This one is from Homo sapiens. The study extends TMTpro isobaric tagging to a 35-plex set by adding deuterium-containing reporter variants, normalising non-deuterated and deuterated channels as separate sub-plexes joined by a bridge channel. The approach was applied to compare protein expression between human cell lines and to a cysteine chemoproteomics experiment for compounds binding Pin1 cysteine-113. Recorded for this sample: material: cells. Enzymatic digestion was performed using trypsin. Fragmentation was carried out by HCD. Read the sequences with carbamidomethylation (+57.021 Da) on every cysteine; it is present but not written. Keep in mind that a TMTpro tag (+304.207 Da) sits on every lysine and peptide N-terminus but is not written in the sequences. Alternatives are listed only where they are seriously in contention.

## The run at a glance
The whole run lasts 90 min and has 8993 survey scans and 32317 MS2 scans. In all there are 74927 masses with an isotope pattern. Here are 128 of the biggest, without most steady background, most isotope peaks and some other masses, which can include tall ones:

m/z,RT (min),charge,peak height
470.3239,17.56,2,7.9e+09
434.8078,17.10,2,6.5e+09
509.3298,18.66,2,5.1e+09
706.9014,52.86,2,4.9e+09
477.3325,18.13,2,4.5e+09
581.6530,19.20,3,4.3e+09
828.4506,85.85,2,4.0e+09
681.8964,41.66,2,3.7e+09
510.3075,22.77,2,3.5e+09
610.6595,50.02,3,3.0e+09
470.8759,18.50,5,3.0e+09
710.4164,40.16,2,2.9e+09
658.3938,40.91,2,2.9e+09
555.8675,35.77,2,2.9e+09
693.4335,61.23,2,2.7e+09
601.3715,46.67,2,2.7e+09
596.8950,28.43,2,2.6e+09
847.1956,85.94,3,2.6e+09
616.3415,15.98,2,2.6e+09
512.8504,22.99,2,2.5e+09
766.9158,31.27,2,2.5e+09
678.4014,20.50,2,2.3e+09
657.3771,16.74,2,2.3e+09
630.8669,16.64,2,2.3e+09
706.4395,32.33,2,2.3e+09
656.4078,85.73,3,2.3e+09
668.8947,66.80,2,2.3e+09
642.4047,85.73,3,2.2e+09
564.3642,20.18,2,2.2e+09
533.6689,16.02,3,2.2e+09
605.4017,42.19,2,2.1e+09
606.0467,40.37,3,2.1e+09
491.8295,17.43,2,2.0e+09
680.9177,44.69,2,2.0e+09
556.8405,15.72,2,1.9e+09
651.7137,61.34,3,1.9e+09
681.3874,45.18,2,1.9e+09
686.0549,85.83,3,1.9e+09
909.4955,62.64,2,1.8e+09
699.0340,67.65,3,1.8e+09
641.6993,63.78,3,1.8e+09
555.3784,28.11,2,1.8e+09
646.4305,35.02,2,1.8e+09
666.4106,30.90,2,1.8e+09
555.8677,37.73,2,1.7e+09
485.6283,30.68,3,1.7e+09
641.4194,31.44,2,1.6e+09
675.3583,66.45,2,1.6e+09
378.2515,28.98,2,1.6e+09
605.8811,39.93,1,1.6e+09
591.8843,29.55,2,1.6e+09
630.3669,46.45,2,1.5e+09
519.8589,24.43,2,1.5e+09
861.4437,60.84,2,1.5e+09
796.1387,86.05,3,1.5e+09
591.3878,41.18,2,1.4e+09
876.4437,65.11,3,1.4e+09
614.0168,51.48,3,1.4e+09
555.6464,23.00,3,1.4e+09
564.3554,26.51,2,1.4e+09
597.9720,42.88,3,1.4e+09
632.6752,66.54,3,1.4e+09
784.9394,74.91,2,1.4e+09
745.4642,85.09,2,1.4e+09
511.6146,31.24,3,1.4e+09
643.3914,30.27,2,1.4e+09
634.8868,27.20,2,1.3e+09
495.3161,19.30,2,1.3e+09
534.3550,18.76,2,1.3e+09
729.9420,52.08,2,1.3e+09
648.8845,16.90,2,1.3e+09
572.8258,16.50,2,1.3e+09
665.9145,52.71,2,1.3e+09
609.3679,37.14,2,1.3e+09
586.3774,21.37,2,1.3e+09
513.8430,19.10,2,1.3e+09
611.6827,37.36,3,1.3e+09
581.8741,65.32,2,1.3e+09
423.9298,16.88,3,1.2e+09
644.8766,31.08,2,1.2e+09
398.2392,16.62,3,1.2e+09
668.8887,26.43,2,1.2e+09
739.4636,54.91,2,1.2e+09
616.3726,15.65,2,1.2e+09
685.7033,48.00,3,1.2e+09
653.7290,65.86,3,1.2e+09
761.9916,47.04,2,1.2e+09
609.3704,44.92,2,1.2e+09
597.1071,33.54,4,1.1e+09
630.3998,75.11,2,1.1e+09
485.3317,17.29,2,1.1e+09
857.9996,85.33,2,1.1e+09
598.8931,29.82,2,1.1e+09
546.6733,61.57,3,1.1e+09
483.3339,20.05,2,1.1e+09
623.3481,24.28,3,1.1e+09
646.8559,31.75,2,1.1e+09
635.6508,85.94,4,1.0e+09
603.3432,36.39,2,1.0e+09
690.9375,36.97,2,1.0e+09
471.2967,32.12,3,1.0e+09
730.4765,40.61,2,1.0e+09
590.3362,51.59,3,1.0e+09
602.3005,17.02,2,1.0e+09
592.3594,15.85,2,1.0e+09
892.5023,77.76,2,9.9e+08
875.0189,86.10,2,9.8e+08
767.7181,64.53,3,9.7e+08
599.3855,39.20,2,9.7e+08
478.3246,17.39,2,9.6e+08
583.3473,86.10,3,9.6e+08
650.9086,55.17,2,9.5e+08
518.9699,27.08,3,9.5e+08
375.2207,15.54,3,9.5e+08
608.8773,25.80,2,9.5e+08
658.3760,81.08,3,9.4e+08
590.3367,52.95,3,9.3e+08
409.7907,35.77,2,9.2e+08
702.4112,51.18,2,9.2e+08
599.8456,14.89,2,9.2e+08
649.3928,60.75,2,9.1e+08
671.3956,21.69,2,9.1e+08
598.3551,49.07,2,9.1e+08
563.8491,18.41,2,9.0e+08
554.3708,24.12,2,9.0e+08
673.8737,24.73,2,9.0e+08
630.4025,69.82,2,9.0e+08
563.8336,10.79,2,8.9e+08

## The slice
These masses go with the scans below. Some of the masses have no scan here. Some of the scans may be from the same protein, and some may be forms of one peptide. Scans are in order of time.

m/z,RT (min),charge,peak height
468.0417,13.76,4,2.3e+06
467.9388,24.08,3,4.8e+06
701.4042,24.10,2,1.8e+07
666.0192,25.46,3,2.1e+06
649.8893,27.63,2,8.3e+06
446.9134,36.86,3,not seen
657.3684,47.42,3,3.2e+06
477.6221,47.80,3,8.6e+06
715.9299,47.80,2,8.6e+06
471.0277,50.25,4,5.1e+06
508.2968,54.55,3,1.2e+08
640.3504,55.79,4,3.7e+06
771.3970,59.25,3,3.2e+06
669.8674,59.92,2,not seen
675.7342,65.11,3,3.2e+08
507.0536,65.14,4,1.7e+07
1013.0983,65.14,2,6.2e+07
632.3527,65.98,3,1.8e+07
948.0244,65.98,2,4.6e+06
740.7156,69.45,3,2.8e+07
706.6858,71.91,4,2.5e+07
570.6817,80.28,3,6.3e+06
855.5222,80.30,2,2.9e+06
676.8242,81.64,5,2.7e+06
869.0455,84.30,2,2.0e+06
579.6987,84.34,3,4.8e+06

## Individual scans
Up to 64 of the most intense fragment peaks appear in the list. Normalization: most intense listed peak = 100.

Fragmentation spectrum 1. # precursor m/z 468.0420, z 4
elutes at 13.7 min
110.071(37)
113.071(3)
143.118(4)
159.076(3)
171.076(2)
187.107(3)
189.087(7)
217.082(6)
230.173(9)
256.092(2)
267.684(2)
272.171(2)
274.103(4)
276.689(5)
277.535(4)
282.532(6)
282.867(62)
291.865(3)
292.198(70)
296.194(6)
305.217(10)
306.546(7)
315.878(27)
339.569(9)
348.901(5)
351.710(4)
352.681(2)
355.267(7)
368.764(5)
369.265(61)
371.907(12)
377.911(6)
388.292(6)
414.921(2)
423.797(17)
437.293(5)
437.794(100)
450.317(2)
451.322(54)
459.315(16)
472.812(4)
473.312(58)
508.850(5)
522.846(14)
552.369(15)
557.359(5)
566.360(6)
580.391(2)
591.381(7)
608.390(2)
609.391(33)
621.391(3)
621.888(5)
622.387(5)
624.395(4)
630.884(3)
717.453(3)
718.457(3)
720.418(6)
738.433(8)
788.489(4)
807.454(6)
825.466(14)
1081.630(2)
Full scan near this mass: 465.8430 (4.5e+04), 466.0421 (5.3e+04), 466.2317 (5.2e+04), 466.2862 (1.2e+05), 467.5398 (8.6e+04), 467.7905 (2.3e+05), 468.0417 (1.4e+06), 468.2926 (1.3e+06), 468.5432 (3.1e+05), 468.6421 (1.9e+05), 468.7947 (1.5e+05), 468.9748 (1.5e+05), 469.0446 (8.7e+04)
Putative peptide: KHAVSEGTK, 99%
Source protein: Histone H2B type 1-D (H2BC5, P58876) (or a close relative)
Fragment ions:
- 451.322: y1 +K
- 552.369: y2 +T
- 276.689: y2^2+
- 609.391: y3 +G
- 738.433: y4 +E
- 825.466: y5 +S
- 369.265: b1^2+ +K
- 437.794: b2^2+ +H
- 292.198: b2^3+
- 473.312: b3^2+ +A
- 315.878: b3^3+
- 522.846: b4^2+ +V
- 348.901: b4^3+
- 566.360: b5^2+ +S
- 377.911: b5^3+
- 630.884: b6^2+ +E
- 267.684: y2-H2O^2+
- 591.381: y3-H2O
- 296.194: y3-H2O^2+
- 720.418: y4-H2O
- 807.454: y5-H2O
- 557.359: b5-H2O^2+
- 159.076: internal-GT
- 187.107: internal-VS
- 189.087: internal-SE-CO
- 217.082: internal-SE
- 256.092: internal-SEG-H2O
- 274.103: internal-SEG
- 110.071: immonium H
- 305.217: whole tag

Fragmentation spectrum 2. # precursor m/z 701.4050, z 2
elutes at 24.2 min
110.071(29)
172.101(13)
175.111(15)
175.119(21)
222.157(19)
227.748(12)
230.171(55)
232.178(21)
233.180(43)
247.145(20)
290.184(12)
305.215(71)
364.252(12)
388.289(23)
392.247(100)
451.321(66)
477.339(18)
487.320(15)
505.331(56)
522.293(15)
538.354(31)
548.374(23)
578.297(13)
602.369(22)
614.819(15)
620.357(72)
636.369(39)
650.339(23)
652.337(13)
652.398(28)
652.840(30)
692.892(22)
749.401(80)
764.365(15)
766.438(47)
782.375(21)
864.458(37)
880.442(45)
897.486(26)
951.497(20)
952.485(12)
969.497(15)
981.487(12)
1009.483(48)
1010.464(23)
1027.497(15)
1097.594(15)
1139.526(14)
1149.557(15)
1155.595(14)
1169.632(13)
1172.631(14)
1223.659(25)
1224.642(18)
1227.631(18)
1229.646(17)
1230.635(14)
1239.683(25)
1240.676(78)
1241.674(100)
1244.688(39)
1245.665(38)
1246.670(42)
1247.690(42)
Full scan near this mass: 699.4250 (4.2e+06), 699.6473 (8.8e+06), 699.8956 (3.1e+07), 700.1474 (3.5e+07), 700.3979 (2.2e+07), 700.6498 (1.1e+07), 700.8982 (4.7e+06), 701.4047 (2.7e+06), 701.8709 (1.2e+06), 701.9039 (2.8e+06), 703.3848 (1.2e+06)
Putative peptide: SLMNNSK, 99%
Source protein: Proteasome adapter and scaffold protein ECM29 (ECPAS, Q5VYK3)
Fragment ions:
- 451.321: y1 +K
- 538.354: y2 +S
- 652.398: y3 +N
- 766.438: y4 +N
- 897.486: y5 +M
- 392.247: b1 +S
- 505.331: b2 +L
- 636.369: b3 +M
- 864.458: b5 +NN
- 951.497: b6 +S
- 487.320: b2-H2O
- 364.252: a1
- 477.339: a2
- 692.892: precursor-NH3^2+
- 305.215: whole tag

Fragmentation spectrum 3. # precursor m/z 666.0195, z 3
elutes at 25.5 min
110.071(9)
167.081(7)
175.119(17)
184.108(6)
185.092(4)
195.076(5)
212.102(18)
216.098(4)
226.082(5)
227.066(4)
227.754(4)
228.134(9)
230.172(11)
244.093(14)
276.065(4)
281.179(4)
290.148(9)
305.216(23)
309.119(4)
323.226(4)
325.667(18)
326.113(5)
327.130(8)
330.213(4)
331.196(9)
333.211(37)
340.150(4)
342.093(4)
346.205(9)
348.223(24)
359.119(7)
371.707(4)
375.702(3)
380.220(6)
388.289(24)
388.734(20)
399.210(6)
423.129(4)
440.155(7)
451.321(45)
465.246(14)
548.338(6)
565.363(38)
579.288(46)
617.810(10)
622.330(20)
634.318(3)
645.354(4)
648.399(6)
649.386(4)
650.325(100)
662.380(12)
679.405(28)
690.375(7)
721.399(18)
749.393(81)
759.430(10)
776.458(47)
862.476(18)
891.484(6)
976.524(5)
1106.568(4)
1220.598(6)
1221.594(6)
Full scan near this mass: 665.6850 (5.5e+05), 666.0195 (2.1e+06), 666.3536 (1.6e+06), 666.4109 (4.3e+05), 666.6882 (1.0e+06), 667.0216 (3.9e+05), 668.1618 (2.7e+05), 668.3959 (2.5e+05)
Putative peptide: CNAVINEDPNNK, 99%
Source protein: Kinesin-like protein KIF1A (KIF1A, Q12756)
Fragment ions:
- 451.321: y1 +K
- 565.363: y2 +N
- 679.405: y3 +N
- 776.458: y4 +P
- 388.734: y4^2+
- 891.484: y5 +D
- 465.246: b1 +C
- 579.288: b2 +N
- 650.325: b3 +A
- 749.393: b4 +V
- 862.476: b5 +I
- 976.524: b6 +N
- 1220.598: b8 +ED
- 548.338: y2-NH3
- 662.380: y3-NH3
- 759.430: y4-NH3
- 380.220: y4-NH3^2+
- 622.330: a3
- 721.399: a4
- 184.108: internal-PN-CO
- 212.102: internal-PN
- 216.098: internal-NE-CO
- 226.082: internal-NE-H2O
- 228.134: internal-IN
- 244.093: internal-NE
- 327.130: internal-DPN
- 359.119: internal-NED
- 305.216: whole tag
- 1221.594: b8 M+1

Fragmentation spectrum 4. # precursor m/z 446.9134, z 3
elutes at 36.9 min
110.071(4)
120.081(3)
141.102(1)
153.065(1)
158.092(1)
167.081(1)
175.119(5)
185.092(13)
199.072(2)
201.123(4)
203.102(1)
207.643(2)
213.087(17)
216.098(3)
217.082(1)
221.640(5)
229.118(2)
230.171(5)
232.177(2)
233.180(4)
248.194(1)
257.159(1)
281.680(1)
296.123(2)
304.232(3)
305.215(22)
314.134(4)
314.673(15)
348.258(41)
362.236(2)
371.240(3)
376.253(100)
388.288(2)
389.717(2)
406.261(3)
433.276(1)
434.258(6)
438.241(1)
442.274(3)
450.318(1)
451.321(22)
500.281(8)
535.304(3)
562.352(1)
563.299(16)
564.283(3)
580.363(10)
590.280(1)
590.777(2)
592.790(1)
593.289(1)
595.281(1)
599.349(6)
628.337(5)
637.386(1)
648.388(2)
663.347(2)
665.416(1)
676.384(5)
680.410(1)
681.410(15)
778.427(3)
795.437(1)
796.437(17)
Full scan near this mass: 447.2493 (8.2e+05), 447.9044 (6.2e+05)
Putative peptide: EEIVELM(+15.99)R, 90%
Source protein: Caspase-3 (CASP3, P42574)
Fragment ions:
- 175.119: y1 +R
- 564.283: y4 +ELM(+15.99)
- 663.347: y5 +V
- 434.258: b1 +E
- 563.299: b2 +E
- 676.384: b3 +I
- 158.092: y1-NH3
- 153.065: y2-NH3^2+
- 371.240: y3-CH4SO
- 500.281: y4-CH4SO
- 599.349: y5-CH4SO
- 406.261: a1
- 535.304: a2
- 648.388: a3
- 305.215: whole tag

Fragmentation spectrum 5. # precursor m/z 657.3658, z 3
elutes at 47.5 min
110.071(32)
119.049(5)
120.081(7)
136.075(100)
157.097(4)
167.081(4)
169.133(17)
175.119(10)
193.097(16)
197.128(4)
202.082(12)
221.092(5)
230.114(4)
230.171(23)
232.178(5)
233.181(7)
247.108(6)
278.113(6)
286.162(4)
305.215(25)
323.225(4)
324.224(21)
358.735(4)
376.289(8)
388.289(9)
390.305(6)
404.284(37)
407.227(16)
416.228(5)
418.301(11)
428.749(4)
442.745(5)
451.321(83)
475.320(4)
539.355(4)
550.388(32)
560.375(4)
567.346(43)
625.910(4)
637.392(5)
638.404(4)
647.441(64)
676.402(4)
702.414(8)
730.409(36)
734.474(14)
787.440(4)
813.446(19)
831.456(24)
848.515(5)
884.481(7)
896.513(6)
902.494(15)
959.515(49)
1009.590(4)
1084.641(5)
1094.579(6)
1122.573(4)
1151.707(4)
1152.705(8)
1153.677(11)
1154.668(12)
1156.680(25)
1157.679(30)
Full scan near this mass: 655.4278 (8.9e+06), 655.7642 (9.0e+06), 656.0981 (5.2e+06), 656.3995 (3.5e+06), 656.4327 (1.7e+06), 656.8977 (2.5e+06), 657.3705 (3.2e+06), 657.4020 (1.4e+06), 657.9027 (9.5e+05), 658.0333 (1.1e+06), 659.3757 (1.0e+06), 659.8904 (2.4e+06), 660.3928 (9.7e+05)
Putative peptide: VYYTAGYNSPVK, 99%
Source protein: Heme-binding protein 2 (HEBP2, Q9Y5Z4)
Fragment ions:
- 451.321: y1 +K
- 550.388: y2 +V
- 647.441: y3 +P
- 324.224: y3^2+
- 734.474: y4 +S
- 848.515: y5 +N
- 404.284: b1 +V
- 567.346: b2 +Y
- 730.409: b3 +Y
- 831.456: b4 +T
- 902.494: b5 +A
- 959.515: b6 +G
- 1122.573: b7 +Y
- 358.735: y4-H2O^2+
- 813.446: b4-H2O
- 884.481: b5-H2O
- 376.289: a1
- 539.355: a2
- 702.414: a3
- 1094.579: a7
- 169.133: internal-PV-CO
- 193.097: internal-GY-CO
- 197.128: internal-PV
- 202.082: internal-NS
- 221.092: internal-GY
- 230.114: internal-TAG
- 278.113: internal-YN
- 136.075: immonium Y
- 305.215: whole tag

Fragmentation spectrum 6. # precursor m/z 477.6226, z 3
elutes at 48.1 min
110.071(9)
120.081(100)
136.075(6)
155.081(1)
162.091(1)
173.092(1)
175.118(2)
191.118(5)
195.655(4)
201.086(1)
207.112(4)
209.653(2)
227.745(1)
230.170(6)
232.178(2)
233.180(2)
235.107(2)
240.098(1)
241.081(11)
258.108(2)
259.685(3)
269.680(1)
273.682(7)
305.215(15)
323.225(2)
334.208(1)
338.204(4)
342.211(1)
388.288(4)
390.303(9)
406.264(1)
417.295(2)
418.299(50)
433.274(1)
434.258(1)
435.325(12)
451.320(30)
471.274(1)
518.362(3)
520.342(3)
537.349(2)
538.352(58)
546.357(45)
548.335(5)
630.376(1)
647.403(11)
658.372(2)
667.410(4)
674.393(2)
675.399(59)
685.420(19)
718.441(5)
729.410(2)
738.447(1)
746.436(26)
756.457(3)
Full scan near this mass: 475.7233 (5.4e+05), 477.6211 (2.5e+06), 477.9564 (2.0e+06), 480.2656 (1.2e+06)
Putative peptide: LQEAFSK, 99%
Source protein: Dedicator of cytokinesis protein 7 (DOCK7, Q96N67)
Fragment ions:
- 451.320: y1 +K
- 538.352: y2 +S
- 269.680: y2^2+
- 685.420: y3 +F
- 756.457: y4 +A
- 418.299: b1 +L
- 546.357: b2 +Q
- 675.399: b3 +E
- 746.436: b4 +A
- 520.342: y2-H2O
- 667.410: y3-H2O
- 334.208: y3-H2O^2+
- 738.447: y4-H2O
- 658.372: b3-NH3
- 729.410: b4-NH3
- 390.303: a1
- 518.362: a2
- 647.403: a3
- 718.441: a4
- 173.092: internal-EA-CO
- 201.086: internal-EA
- 207.112: internal-FS-CO
- 235.107: internal-FS
- 240.098: internal-QE-H2O
- 258.108: internal-QE
- 120.081: immonium F
- 305.215: whole tag

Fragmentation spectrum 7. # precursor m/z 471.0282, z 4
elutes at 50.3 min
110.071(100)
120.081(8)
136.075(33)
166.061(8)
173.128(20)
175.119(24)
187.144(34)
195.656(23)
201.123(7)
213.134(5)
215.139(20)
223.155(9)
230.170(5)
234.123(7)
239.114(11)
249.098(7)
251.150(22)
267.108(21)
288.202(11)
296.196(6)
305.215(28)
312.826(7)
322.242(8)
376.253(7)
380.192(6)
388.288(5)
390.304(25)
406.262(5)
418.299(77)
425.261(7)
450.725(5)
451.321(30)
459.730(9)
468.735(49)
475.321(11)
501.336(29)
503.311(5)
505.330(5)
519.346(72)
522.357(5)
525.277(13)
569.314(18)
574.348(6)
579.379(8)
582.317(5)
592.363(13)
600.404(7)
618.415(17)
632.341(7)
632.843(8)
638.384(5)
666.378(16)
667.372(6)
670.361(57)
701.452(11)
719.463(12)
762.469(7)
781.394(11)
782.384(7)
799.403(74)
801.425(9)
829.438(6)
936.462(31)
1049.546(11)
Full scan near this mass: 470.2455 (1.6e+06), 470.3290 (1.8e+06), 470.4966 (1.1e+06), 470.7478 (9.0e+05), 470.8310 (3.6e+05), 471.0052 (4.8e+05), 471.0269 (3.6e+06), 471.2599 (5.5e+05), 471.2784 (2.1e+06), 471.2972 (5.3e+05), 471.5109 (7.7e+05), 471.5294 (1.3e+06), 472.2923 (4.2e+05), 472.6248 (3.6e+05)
Putative peptide: ITVTLLHETGSHIR, 99%
Source protein: Kinesin-like protein KIF1A (KIF1A, Q12756)
Fragment ions:
- 175.119: y1 +R
- 288.202: y2 +I
- 425.261: y3 +H
- 213.134: y3^2+
- 569.314: y5 +GS
- 670.361: y6 +T
- 799.403: y7 +E
- 936.462: y8 +H
- 468.735: y8^2+
- 312.826: y8^3+
- 1049.546: y9 +L
- 525.277: y9^2+
- 632.341: y11^2+ +TL
- 418.299: b1 +I
- 519.346: b2 +T
- 618.415: b3 +V
- 719.463: b4 +T
- 781.394: y7-H2O
- 782.384: y7-NH3
- 459.730: y8-H2O^2+
- 501.336: b2-H2O
- 600.404: b3-H2O
- 701.452: b4-H2O
- 390.304: a1
- 173.128: internal-TV-CO
- 187.144: internal-TL-CO
- 201.123: internal-TV
- 215.139: internal-TL
- 223.155: internal-LH-CO
- 239.114: internal-HE-CO
- 249.098: internal-HE-H2O
- 251.150: internal-LH
- 267.108: internal-HE
- 380.192: internal-LHE
- 110.071: immonium H
- 305.215: whole tag
- 632.843: y11^2+ M+1

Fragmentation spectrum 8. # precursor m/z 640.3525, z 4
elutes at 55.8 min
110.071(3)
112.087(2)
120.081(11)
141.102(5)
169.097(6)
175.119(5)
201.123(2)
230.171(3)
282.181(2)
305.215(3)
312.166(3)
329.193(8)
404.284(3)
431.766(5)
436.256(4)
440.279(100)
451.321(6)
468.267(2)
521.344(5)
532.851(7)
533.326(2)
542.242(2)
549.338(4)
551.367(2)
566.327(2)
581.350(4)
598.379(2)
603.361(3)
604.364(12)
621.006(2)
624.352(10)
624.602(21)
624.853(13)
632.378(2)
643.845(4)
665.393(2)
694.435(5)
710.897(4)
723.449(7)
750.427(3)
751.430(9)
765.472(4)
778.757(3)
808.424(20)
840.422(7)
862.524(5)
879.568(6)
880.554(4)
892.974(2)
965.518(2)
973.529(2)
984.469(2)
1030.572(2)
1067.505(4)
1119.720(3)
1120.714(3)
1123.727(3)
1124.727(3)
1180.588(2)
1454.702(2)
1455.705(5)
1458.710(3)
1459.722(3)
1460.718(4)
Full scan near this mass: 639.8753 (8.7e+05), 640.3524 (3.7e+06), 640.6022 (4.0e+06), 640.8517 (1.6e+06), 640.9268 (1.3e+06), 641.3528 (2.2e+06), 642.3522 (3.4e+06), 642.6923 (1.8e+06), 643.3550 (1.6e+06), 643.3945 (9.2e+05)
Putative peptide: MIM(+15.99)ATNRPDTLDPALLRPGR, 90%
Source protein: 26S proteasome regulatory subunit 10B (PSMC6, P62333)
Fragment ions:
- 175.119: y1 +R
- 329.193: y3 +PG
- 598.379: y5 +LR
- 440.279: y8^2+ +PAL
- 710.897: y13^2+
- 436.256: b1 +M
- 549.338: b2 +I
- 840.422: b12^2+
- 312.166: y3-NH3
- 468.267: y4-NH3
- 581.350: y5-NH3
- 694.435: y6-NH3
- 765.472: y7-NH3
- 862.524: y8-NH3
- 431.766: y8-NH3^2+
- 632.378: b3-CH4SO
- 521.344: a2
- 624.352: precursor-CH4SO^4+
- 141.102: internal-PA-CO
- 169.097: internal-PA
- 282.181: internal-PAL
- 542.242: internal-PDTLD
- 551.367: internal-PALLR
- 112.087: immonium R-NH3
- 305.215: whole tag
- 624.602: precursor-CH4SO^4+ M+1
- 624.853: precursor-CH4SO^4+ M+2

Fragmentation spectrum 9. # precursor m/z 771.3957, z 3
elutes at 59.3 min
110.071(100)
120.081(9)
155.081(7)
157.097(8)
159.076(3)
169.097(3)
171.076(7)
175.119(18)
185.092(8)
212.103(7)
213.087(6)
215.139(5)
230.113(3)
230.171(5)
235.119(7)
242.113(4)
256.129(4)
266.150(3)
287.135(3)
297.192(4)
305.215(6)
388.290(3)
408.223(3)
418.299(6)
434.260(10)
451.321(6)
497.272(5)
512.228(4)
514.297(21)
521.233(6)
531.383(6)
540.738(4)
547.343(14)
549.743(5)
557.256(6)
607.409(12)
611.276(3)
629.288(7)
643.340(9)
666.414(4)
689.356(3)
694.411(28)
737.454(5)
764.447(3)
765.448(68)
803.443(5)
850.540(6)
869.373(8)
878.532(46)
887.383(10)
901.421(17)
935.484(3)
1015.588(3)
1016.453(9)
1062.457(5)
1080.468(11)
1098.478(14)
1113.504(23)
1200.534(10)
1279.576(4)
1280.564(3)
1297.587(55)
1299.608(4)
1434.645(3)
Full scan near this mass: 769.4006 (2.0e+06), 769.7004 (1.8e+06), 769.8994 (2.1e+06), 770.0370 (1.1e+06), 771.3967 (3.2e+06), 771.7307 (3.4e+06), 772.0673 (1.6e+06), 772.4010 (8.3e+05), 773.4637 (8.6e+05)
Putative peptide: ELFALHPSPDEEEPIER, 99%
Source protein: Dedicator of cytokinesis protein 7 (DOCK7, Q96N67)
Fragment ions:
- 175.119: y1 +R
- 514.297: y4 +PIE
- 643.340: y5 +E
- 901.421: y7 +EE
- 1016.453: y8 +D
- 1113.504: y9 +P
- 557.256: y9^2+
- 1200.534: y10 +S
- 1297.587: y11 +P
- 1434.645: y12 +H
- 434.260: b1 +E
- 547.343: b2 +L
- 694.411: b3 +F
- 765.448: b4 +A
- 878.532: b5 +L
- 1015.588: b6 +H
- 287.135: y2-NH3
- 497.272: y4-NH3
- 1279.576: y11-H2O
- 1280.564: y11-NH3
- 666.414: a3
- 737.454: a4
- 850.540: a5
- 157.097: internal-PS-CO
- 185.092: internal-PS
- 213.087: internal-PD
- 235.119: internal-HP
- 110.071: immonium H
- 120.081: immonium F
- 305.215: whole tag

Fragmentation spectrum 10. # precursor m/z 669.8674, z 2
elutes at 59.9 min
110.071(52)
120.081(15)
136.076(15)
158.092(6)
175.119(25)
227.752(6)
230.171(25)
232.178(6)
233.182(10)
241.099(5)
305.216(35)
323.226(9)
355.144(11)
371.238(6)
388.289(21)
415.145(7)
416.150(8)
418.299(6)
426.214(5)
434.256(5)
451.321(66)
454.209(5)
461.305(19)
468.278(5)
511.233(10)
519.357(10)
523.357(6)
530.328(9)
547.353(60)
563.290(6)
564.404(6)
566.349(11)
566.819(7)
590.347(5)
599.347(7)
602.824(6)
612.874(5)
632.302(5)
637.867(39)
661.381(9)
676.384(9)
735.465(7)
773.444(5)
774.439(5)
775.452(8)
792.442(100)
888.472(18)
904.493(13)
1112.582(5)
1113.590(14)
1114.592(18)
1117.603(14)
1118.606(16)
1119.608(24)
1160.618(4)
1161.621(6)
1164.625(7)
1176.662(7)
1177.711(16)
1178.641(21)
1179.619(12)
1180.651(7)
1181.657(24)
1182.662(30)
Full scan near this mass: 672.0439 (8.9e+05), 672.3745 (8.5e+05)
The same neutral mass as scan 4, at another charge, but 23 min later. Shared peaks include that scan's b1, b3 and y1.
Putative peptide: EEIVELM(+15.99)R, 90%
Source protein: Caspase-3 (CASP3, P42574)
Fragment ions:
- 175.119: y1 +R
- 434.256: b1 +E
- 676.384: b3 +EI
- 775.452: b4 +V
- 904.493: b5 +E
- 158.092: y1-NH3
- 371.238: y3-CH4SO
- 599.347: y5-CH4SO
- 637.867: precursor-CH4SO^2+
- 305.216: whole tag

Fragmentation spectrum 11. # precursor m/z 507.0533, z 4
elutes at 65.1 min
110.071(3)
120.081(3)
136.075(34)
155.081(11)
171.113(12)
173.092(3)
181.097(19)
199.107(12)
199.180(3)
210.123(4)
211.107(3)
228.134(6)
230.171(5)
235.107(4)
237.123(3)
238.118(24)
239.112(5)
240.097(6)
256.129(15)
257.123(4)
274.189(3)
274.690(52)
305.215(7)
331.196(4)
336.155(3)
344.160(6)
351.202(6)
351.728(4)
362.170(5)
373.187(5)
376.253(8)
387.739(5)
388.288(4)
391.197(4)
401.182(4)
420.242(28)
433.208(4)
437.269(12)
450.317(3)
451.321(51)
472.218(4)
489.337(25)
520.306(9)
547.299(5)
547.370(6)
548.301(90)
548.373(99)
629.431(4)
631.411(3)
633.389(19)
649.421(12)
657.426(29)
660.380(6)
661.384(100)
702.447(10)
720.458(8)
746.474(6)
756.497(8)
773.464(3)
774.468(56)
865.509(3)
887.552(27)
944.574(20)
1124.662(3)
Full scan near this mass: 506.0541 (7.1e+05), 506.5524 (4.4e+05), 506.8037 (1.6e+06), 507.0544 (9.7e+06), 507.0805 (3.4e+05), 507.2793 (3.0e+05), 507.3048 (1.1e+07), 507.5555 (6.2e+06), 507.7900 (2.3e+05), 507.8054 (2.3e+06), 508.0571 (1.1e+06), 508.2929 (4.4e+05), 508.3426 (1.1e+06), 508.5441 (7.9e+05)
Putative peptide: DQLLLGPTYATPK, 99%
Source protein: Trifunctional enzyme subunit beta, mitochondrial (HADHB, P55084)
Fragment ions:
- 451.321: y1 +K
- 548.373: y2 +P
- 274.690: y2^2+
- 649.421: y3 +T
- 720.458: y4 +A
- 420.242: b1 +D
- 548.301: b2 +Q
- 661.384: b3 +L
- 774.468: b4 +L
- 887.552: b5 +L
- 944.574: b6 +G
- 631.411: y3-H2O
- 702.447: y4-H2O
- 351.728: y4-H2O^2+
- 865.509: y5-H2O
- 1124.662: b8-H2O
- 520.306: a2
- 633.389: a3
- 746.474: a4
- 155.081: internal-GP
- 171.113: internal-LG
- 173.092: internal-AT
- 181.097: internal-PT-H2O
- 199.107: internal-PT
- 235.107: internal-YA
- 238.118: internal-GPT-H2O
- 256.129: internal-GPT
- 336.155: internal-TYA
- 344.160: internal-PTY-H2O
- 362.170: internal-PTY
- 433.208: internal-PTYA
- 136.075: immonium Y
- 305.215: whole tag

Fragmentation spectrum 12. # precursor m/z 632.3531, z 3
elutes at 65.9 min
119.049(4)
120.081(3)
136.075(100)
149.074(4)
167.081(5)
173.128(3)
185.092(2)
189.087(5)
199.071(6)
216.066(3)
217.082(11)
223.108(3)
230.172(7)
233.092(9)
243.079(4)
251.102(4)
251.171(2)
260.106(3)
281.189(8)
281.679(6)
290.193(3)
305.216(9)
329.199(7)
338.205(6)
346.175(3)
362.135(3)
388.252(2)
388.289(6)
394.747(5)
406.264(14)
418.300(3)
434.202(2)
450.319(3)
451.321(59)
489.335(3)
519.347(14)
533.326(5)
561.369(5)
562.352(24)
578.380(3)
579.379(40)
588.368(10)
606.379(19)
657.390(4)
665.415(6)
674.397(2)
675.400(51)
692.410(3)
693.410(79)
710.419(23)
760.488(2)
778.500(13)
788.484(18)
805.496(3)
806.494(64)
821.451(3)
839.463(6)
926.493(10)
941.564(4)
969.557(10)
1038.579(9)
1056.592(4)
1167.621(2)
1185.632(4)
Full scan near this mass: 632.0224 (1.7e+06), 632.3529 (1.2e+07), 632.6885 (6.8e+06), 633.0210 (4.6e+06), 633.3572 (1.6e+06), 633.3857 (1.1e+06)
Putative peptide: TLSSLYSEMQK, 99%
Source protein: Osteopetrosis-associated transmembrane protein 1 (OSTM1, Q86WC4)
Fragment ions:
- 451.321: y1 +K
- 579.379: y2 +Q
- 290.193: y2^2+
- 710.419: y3 +M
- 839.463: y4 +E
- 926.493: y5 +S
- 406.264: b1 +T
- 519.347: b2 +L
- 606.379: b3 +S
- 693.410: b4 +S
- 806.494: b5 +L
- 969.557: b6 +Y
- 1056.592: b7 +S
- 1185.632: b8 +E
- 561.369: y2-H2O
- 562.352: y2-NH3
- 281.679: y2-NH3^2+
- 692.410: y3-H2O
- 821.451: y4-H2O
- 588.368: b3-H2O
- 675.400: b4-H2O
- 788.484: b5-H2O
- 1038.579: b7-H2O
- 1167.621: b8-H2O
- 578.380: a3
- 665.415: a4
- 778.500: a5
- 941.564: a6
- 189.087: internal-SE-CO
- 199.071: internal-SE-H2O
- 217.082: internal-SE
- 223.108: internal-YS-CO
- 233.092: internal-YS-H2O
- 251.102: internal-YS
- 260.106: internal-MQ
- 136.075: immonium Y
- 305.216: whole tag

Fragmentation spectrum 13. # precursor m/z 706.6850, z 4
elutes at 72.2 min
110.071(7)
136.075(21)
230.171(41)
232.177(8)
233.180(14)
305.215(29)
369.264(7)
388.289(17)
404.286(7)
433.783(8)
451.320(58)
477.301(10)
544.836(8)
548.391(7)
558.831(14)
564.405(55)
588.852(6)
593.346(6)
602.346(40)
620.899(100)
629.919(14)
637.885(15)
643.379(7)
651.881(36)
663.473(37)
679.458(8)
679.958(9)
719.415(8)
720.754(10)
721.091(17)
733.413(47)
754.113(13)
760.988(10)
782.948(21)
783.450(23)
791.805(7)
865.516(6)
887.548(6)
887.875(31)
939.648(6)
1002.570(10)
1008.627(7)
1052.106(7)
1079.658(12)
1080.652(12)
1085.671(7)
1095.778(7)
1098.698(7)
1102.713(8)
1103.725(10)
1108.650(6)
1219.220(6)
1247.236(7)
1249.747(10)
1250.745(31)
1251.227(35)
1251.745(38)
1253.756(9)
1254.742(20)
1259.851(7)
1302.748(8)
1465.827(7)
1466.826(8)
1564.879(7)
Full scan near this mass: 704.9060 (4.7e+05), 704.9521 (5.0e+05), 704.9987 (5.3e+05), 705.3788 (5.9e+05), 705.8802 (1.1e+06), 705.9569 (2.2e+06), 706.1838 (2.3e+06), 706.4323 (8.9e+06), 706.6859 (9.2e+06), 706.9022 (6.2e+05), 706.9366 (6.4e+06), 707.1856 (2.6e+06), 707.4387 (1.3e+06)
Putative peptide: KESYSVYVYKVLK at M+1, 99%
Source protein: Histone H2B type 1-D (H2BC5, P58876) (or a close relative)
Fragment ions:
- 451.320: y1 +K
- 564.405: y2 +L
- 663.473: y3 +V
- 1095.778: y4 +K
- 548.391: y4^2+
- 629.919: y5^2+ +Y
- 679.458: y6^2+ +V
- 760.988: y7^2+ +Y
- 369.264: b1^2+ +K
- 433.783: b2^2+ +E
- 477.301: b3^2+ +S
- 558.831: b4^2+ +Y
- 602.346: b5^2+ +S
- 1302.748: b6 +V
- 651.881: b6^2+
- 1465.827: b7 +Y
- 733.413: b7^2+
- 1564.879: b8 +V
- 782.948: b8^2+
- 720.754: b10^3+ +YK
- 593.346: b5-H2O^2+
- 136.075: immonium Y
- 305.215: whole tag
- 679.958: y6^2+ M+1
- 721.091: b10^3+ M+1
- 783.450: b8^2+ M+1
- 1466.826: b7 M+1

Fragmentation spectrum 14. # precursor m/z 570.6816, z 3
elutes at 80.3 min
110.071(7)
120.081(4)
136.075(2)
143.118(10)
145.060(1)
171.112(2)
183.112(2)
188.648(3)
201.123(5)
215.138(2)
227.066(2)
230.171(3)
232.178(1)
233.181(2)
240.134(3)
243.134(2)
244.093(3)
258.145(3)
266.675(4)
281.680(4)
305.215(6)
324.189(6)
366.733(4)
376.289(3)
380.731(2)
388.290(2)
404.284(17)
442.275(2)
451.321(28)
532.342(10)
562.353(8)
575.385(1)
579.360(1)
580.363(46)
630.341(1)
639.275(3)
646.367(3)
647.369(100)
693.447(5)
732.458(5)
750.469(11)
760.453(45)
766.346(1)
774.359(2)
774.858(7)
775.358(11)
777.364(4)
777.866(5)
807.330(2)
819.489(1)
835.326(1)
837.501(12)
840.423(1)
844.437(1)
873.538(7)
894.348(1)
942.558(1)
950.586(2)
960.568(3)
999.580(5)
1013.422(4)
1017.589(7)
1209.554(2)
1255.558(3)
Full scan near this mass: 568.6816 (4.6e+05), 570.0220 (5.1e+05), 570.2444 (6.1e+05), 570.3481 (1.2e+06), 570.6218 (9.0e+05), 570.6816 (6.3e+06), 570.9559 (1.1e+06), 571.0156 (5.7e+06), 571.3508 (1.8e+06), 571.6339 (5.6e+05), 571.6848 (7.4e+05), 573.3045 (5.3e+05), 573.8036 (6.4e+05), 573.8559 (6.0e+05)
Putative peptide: VQDILSGIEK, 99%
Source protein: Fibronectin type III domain-containing protein 3B (FNDC3B, Q53EP0)
Fragment ions:
- 451.321: y1 +K
- 580.363: y2 +E
- 693.447: y3 +I
- 750.469: y4 +G
- 837.501: y5 +S
- 950.586: y6 +L
- 404.284: b1 +V
- 532.342: b2 +Q
- 647.369: b3 +D
- 760.453: b4 +I
- 873.538: b5 +L
- 960.568: b6 +S
- 1017.589: b7 +G
- 562.353: y2-H2O
- 281.680: y2-H2O^2+
- 732.458: y4-H2O
- 366.733: y4-H2O^2+
- 819.489: y5-H2O
- 630.341: b3-NH3
- 942.558: b6-H2O
- 999.580: b7-H2O
- 376.289: a1
- 143.118: internal-GI-CO
- 145.060: internal-SG
- 171.112: internal-GI
- 183.112: internal-LS-H2O
- 201.123: internal-LS
- 215.138: internal-IE-CO
- 240.134: internal-LSG-H2O
- 243.134: internal-IE
- 244.093: internal-QD
- 258.145: internal-LSG
- 305.215: whole tag

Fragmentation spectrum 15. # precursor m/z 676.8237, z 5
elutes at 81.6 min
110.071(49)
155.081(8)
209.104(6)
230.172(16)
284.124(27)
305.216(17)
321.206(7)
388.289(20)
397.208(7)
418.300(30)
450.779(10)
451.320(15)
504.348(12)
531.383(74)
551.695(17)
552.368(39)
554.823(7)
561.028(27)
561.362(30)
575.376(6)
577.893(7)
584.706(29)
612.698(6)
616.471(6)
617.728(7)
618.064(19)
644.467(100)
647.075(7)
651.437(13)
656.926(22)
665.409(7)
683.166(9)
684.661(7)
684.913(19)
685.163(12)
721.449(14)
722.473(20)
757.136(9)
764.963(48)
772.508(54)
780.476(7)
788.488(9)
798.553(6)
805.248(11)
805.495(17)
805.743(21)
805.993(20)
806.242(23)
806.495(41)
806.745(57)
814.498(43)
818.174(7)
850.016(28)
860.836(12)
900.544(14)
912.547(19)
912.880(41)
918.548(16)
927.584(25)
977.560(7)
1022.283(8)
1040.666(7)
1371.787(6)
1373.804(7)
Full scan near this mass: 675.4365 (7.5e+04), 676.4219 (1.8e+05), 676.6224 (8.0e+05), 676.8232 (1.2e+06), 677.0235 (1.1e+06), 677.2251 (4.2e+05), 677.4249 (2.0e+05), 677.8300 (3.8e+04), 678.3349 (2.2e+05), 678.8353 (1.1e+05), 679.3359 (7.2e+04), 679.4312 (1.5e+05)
Putative peptide: LLLPGELAKHAVSEGTKAVTK at M+1, 99%
Source protein: Histone H2B type 1-D (H2BC5, P58876) (or a close relative)
Fragment ions:
- 451.320: y1 +K
- 552.368: y2 +T
- 651.437: y3 +V
- 722.473: y4 +A
- 577.893: y5^2+ +K
- 656.926: y7^2+ +GT
- 721.449: y8^2+ +E
- 764.963: y9^2+ +S
- 814.498: y10^2+ +V
- 850.016: y11^2+ +A
- 918.548: y12^2+ +H
- 612.698: y12^3+
- 780.476: y14^3+ +AK
- 818.174: y15^3+ +L
- 912.547: y18^3+ +PGE
- 418.300: b1 +L
- 531.383: b2 +L
- 644.467: b3 +L
- 927.584: b6 +PGE
- 1040.666: b7 +L
- 772.508: b9^2+ +AK
- 561.028: b10^3+ +H
- 584.706: b11^3+ +A
- 617.728: b12^3+ +V
- 805.495: y10-H2O^2+
- 616.471: a3
- 155.081: internal-PG
- 209.104: internal-HA
- 284.124: internal-PGE
- 397.208: internal-LPGE
- 504.348: internal-AK
- 900.544: internal-PGELAK
- 110.071: immonium H
- 305.216: whole tag
- 561.362: b10^3+ M+1
- 618.064: b12^3+ M+1
- 805.993: y10-H2O^2+ M+1
- 912.880: y18^3+ M+1

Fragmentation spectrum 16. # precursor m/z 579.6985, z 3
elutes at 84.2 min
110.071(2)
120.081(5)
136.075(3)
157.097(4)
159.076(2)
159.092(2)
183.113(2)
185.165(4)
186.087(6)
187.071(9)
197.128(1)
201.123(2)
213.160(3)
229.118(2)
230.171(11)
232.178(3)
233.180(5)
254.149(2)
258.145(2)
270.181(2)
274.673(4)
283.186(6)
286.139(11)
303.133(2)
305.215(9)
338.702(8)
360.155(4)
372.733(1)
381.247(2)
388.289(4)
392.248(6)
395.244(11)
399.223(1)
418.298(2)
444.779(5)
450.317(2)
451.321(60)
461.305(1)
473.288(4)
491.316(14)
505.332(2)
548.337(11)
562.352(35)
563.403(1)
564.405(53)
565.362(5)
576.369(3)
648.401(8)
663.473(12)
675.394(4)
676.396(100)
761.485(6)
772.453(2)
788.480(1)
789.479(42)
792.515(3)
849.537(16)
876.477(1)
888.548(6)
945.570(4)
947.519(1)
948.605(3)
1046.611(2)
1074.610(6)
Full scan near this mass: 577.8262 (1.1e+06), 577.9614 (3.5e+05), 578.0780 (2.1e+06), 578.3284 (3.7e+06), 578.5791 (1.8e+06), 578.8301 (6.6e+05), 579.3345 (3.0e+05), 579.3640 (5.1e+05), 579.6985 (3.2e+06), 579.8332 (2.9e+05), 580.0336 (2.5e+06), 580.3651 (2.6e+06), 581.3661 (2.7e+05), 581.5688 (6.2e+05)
Putative peptide: SVGQIVGEVLK, 99%
Source protein: 26S proteasome regulatory subunit 10B (PSMC6, P62333)
Fragment ions:
- 451.321: y1 +K
- 564.405: y2 +L
- 663.473: y3 +V
- 792.515: y4 +E
- 849.537: y5 +G
- 948.605: y6 +V
- 392.248: b1 +S
- 491.316: b2 +V
- 548.337: b3 +G
- 676.396: b4 +Q
- 789.479: b5 +I
- 888.548: b6 +V
- 945.570: b7 +G
- 1074.610: b8 +E
- 772.453: b5-NH3
- 648.401: a4
- 761.485: a5
- 1046.611: a8
- 157.097: internal-VG
- 159.076: internal-GE-CO
- 185.165: internal-IV-CO
- 186.087: internal-GQ
- 187.071: internal-GE
- 201.123: internal-EV-CO
- 213.160: internal-IV
- 229.118: internal-EV
- 270.181: internal-IVG
- 286.139: internal-VGE
- 399.223: internal-IVGE
- 305.215: whole tag

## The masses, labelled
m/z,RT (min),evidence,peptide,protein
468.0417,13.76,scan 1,KHAVSEGTK,H2BC5 (or a close relative)
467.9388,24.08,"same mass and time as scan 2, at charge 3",SLMNNSK,ECPAS
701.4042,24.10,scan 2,SLMNNSK,ECPAS
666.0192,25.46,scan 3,CNAVINEDPNNK,KIF1A
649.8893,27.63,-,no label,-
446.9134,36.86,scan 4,EEIVELM(+15.99)R,CASP3
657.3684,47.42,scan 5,VYYTAGYNSPVK,HEBP2
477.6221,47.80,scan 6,LQEAFSK,DOCK7
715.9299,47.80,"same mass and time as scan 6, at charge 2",LQEAFSK,DOCK7
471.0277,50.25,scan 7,ITVTLLHETGSHIR,KIF1A
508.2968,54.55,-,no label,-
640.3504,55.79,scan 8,MIM(+15.99)ATNRPDTLDPALLRPGR,PSMC6
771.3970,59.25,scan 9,ELFALHPSPDEEEPIER,DOCK7
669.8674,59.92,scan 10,EEIVELM(+15.99)R,CASP3
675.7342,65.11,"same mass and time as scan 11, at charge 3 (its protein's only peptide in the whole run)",DQLLLGPTYATPK,HADHB (rests on one peptide)
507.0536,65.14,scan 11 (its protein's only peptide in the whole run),DQLLLGPTYATPK,HADHB (rests on one peptide)
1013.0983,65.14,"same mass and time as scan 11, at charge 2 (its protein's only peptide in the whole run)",DQLLLGPTYATPK,HADHB (rests on one peptide)
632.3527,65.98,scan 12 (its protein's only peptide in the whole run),TLSSLYSEMQK,OSTM1 (rests on one peptide)
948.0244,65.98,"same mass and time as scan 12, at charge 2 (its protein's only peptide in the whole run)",TLSSLYSEMQK,OSTM1 (rests on one peptide)
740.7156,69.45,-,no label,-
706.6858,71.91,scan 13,KESYSVYVYKVLK at M+1,H2BC5 (or a close relative)
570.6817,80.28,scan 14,VQDILSGIEK,FNDC3B
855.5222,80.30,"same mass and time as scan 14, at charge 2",VQDILSGIEK,FNDC3B
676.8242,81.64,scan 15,LLLPGELAKHAVSEGTKAVTK at M+1,H2BC5 (or a close relative)
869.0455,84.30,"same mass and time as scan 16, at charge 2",SVGQIVGEVLK,PSMC6
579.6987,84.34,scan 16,SVGQIVGEVLK,PSMC6

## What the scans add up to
- Scans 1, 13 and 15: 3 peptides of Histone H2B type 1-D (H2BC5, P58876). These scans cover residues 35-47 and 101-121 of its 126 residues. Each could also come from a close relative.
- Scans 3 and 7: 2 peptides of Kinesin-like protein KIF1A (KIF1A, Q12756). These scans cover residues 356-367 and 1177-1190 of its 1690 residues.
- Scans 6 and 9: 2 peptides of Dedicator of cytokinesis protein 7 (DOCK7, Q96N67). These scans cover residues 234-250 and 1821-1827 of its 2140 residues.
- Scans 8 and 16: 2 peptides of 26S proteasome regulatory subunit 10B (PSMC6, P62333). These scans cover residues 52-62 and 275-294 of its 389 residues.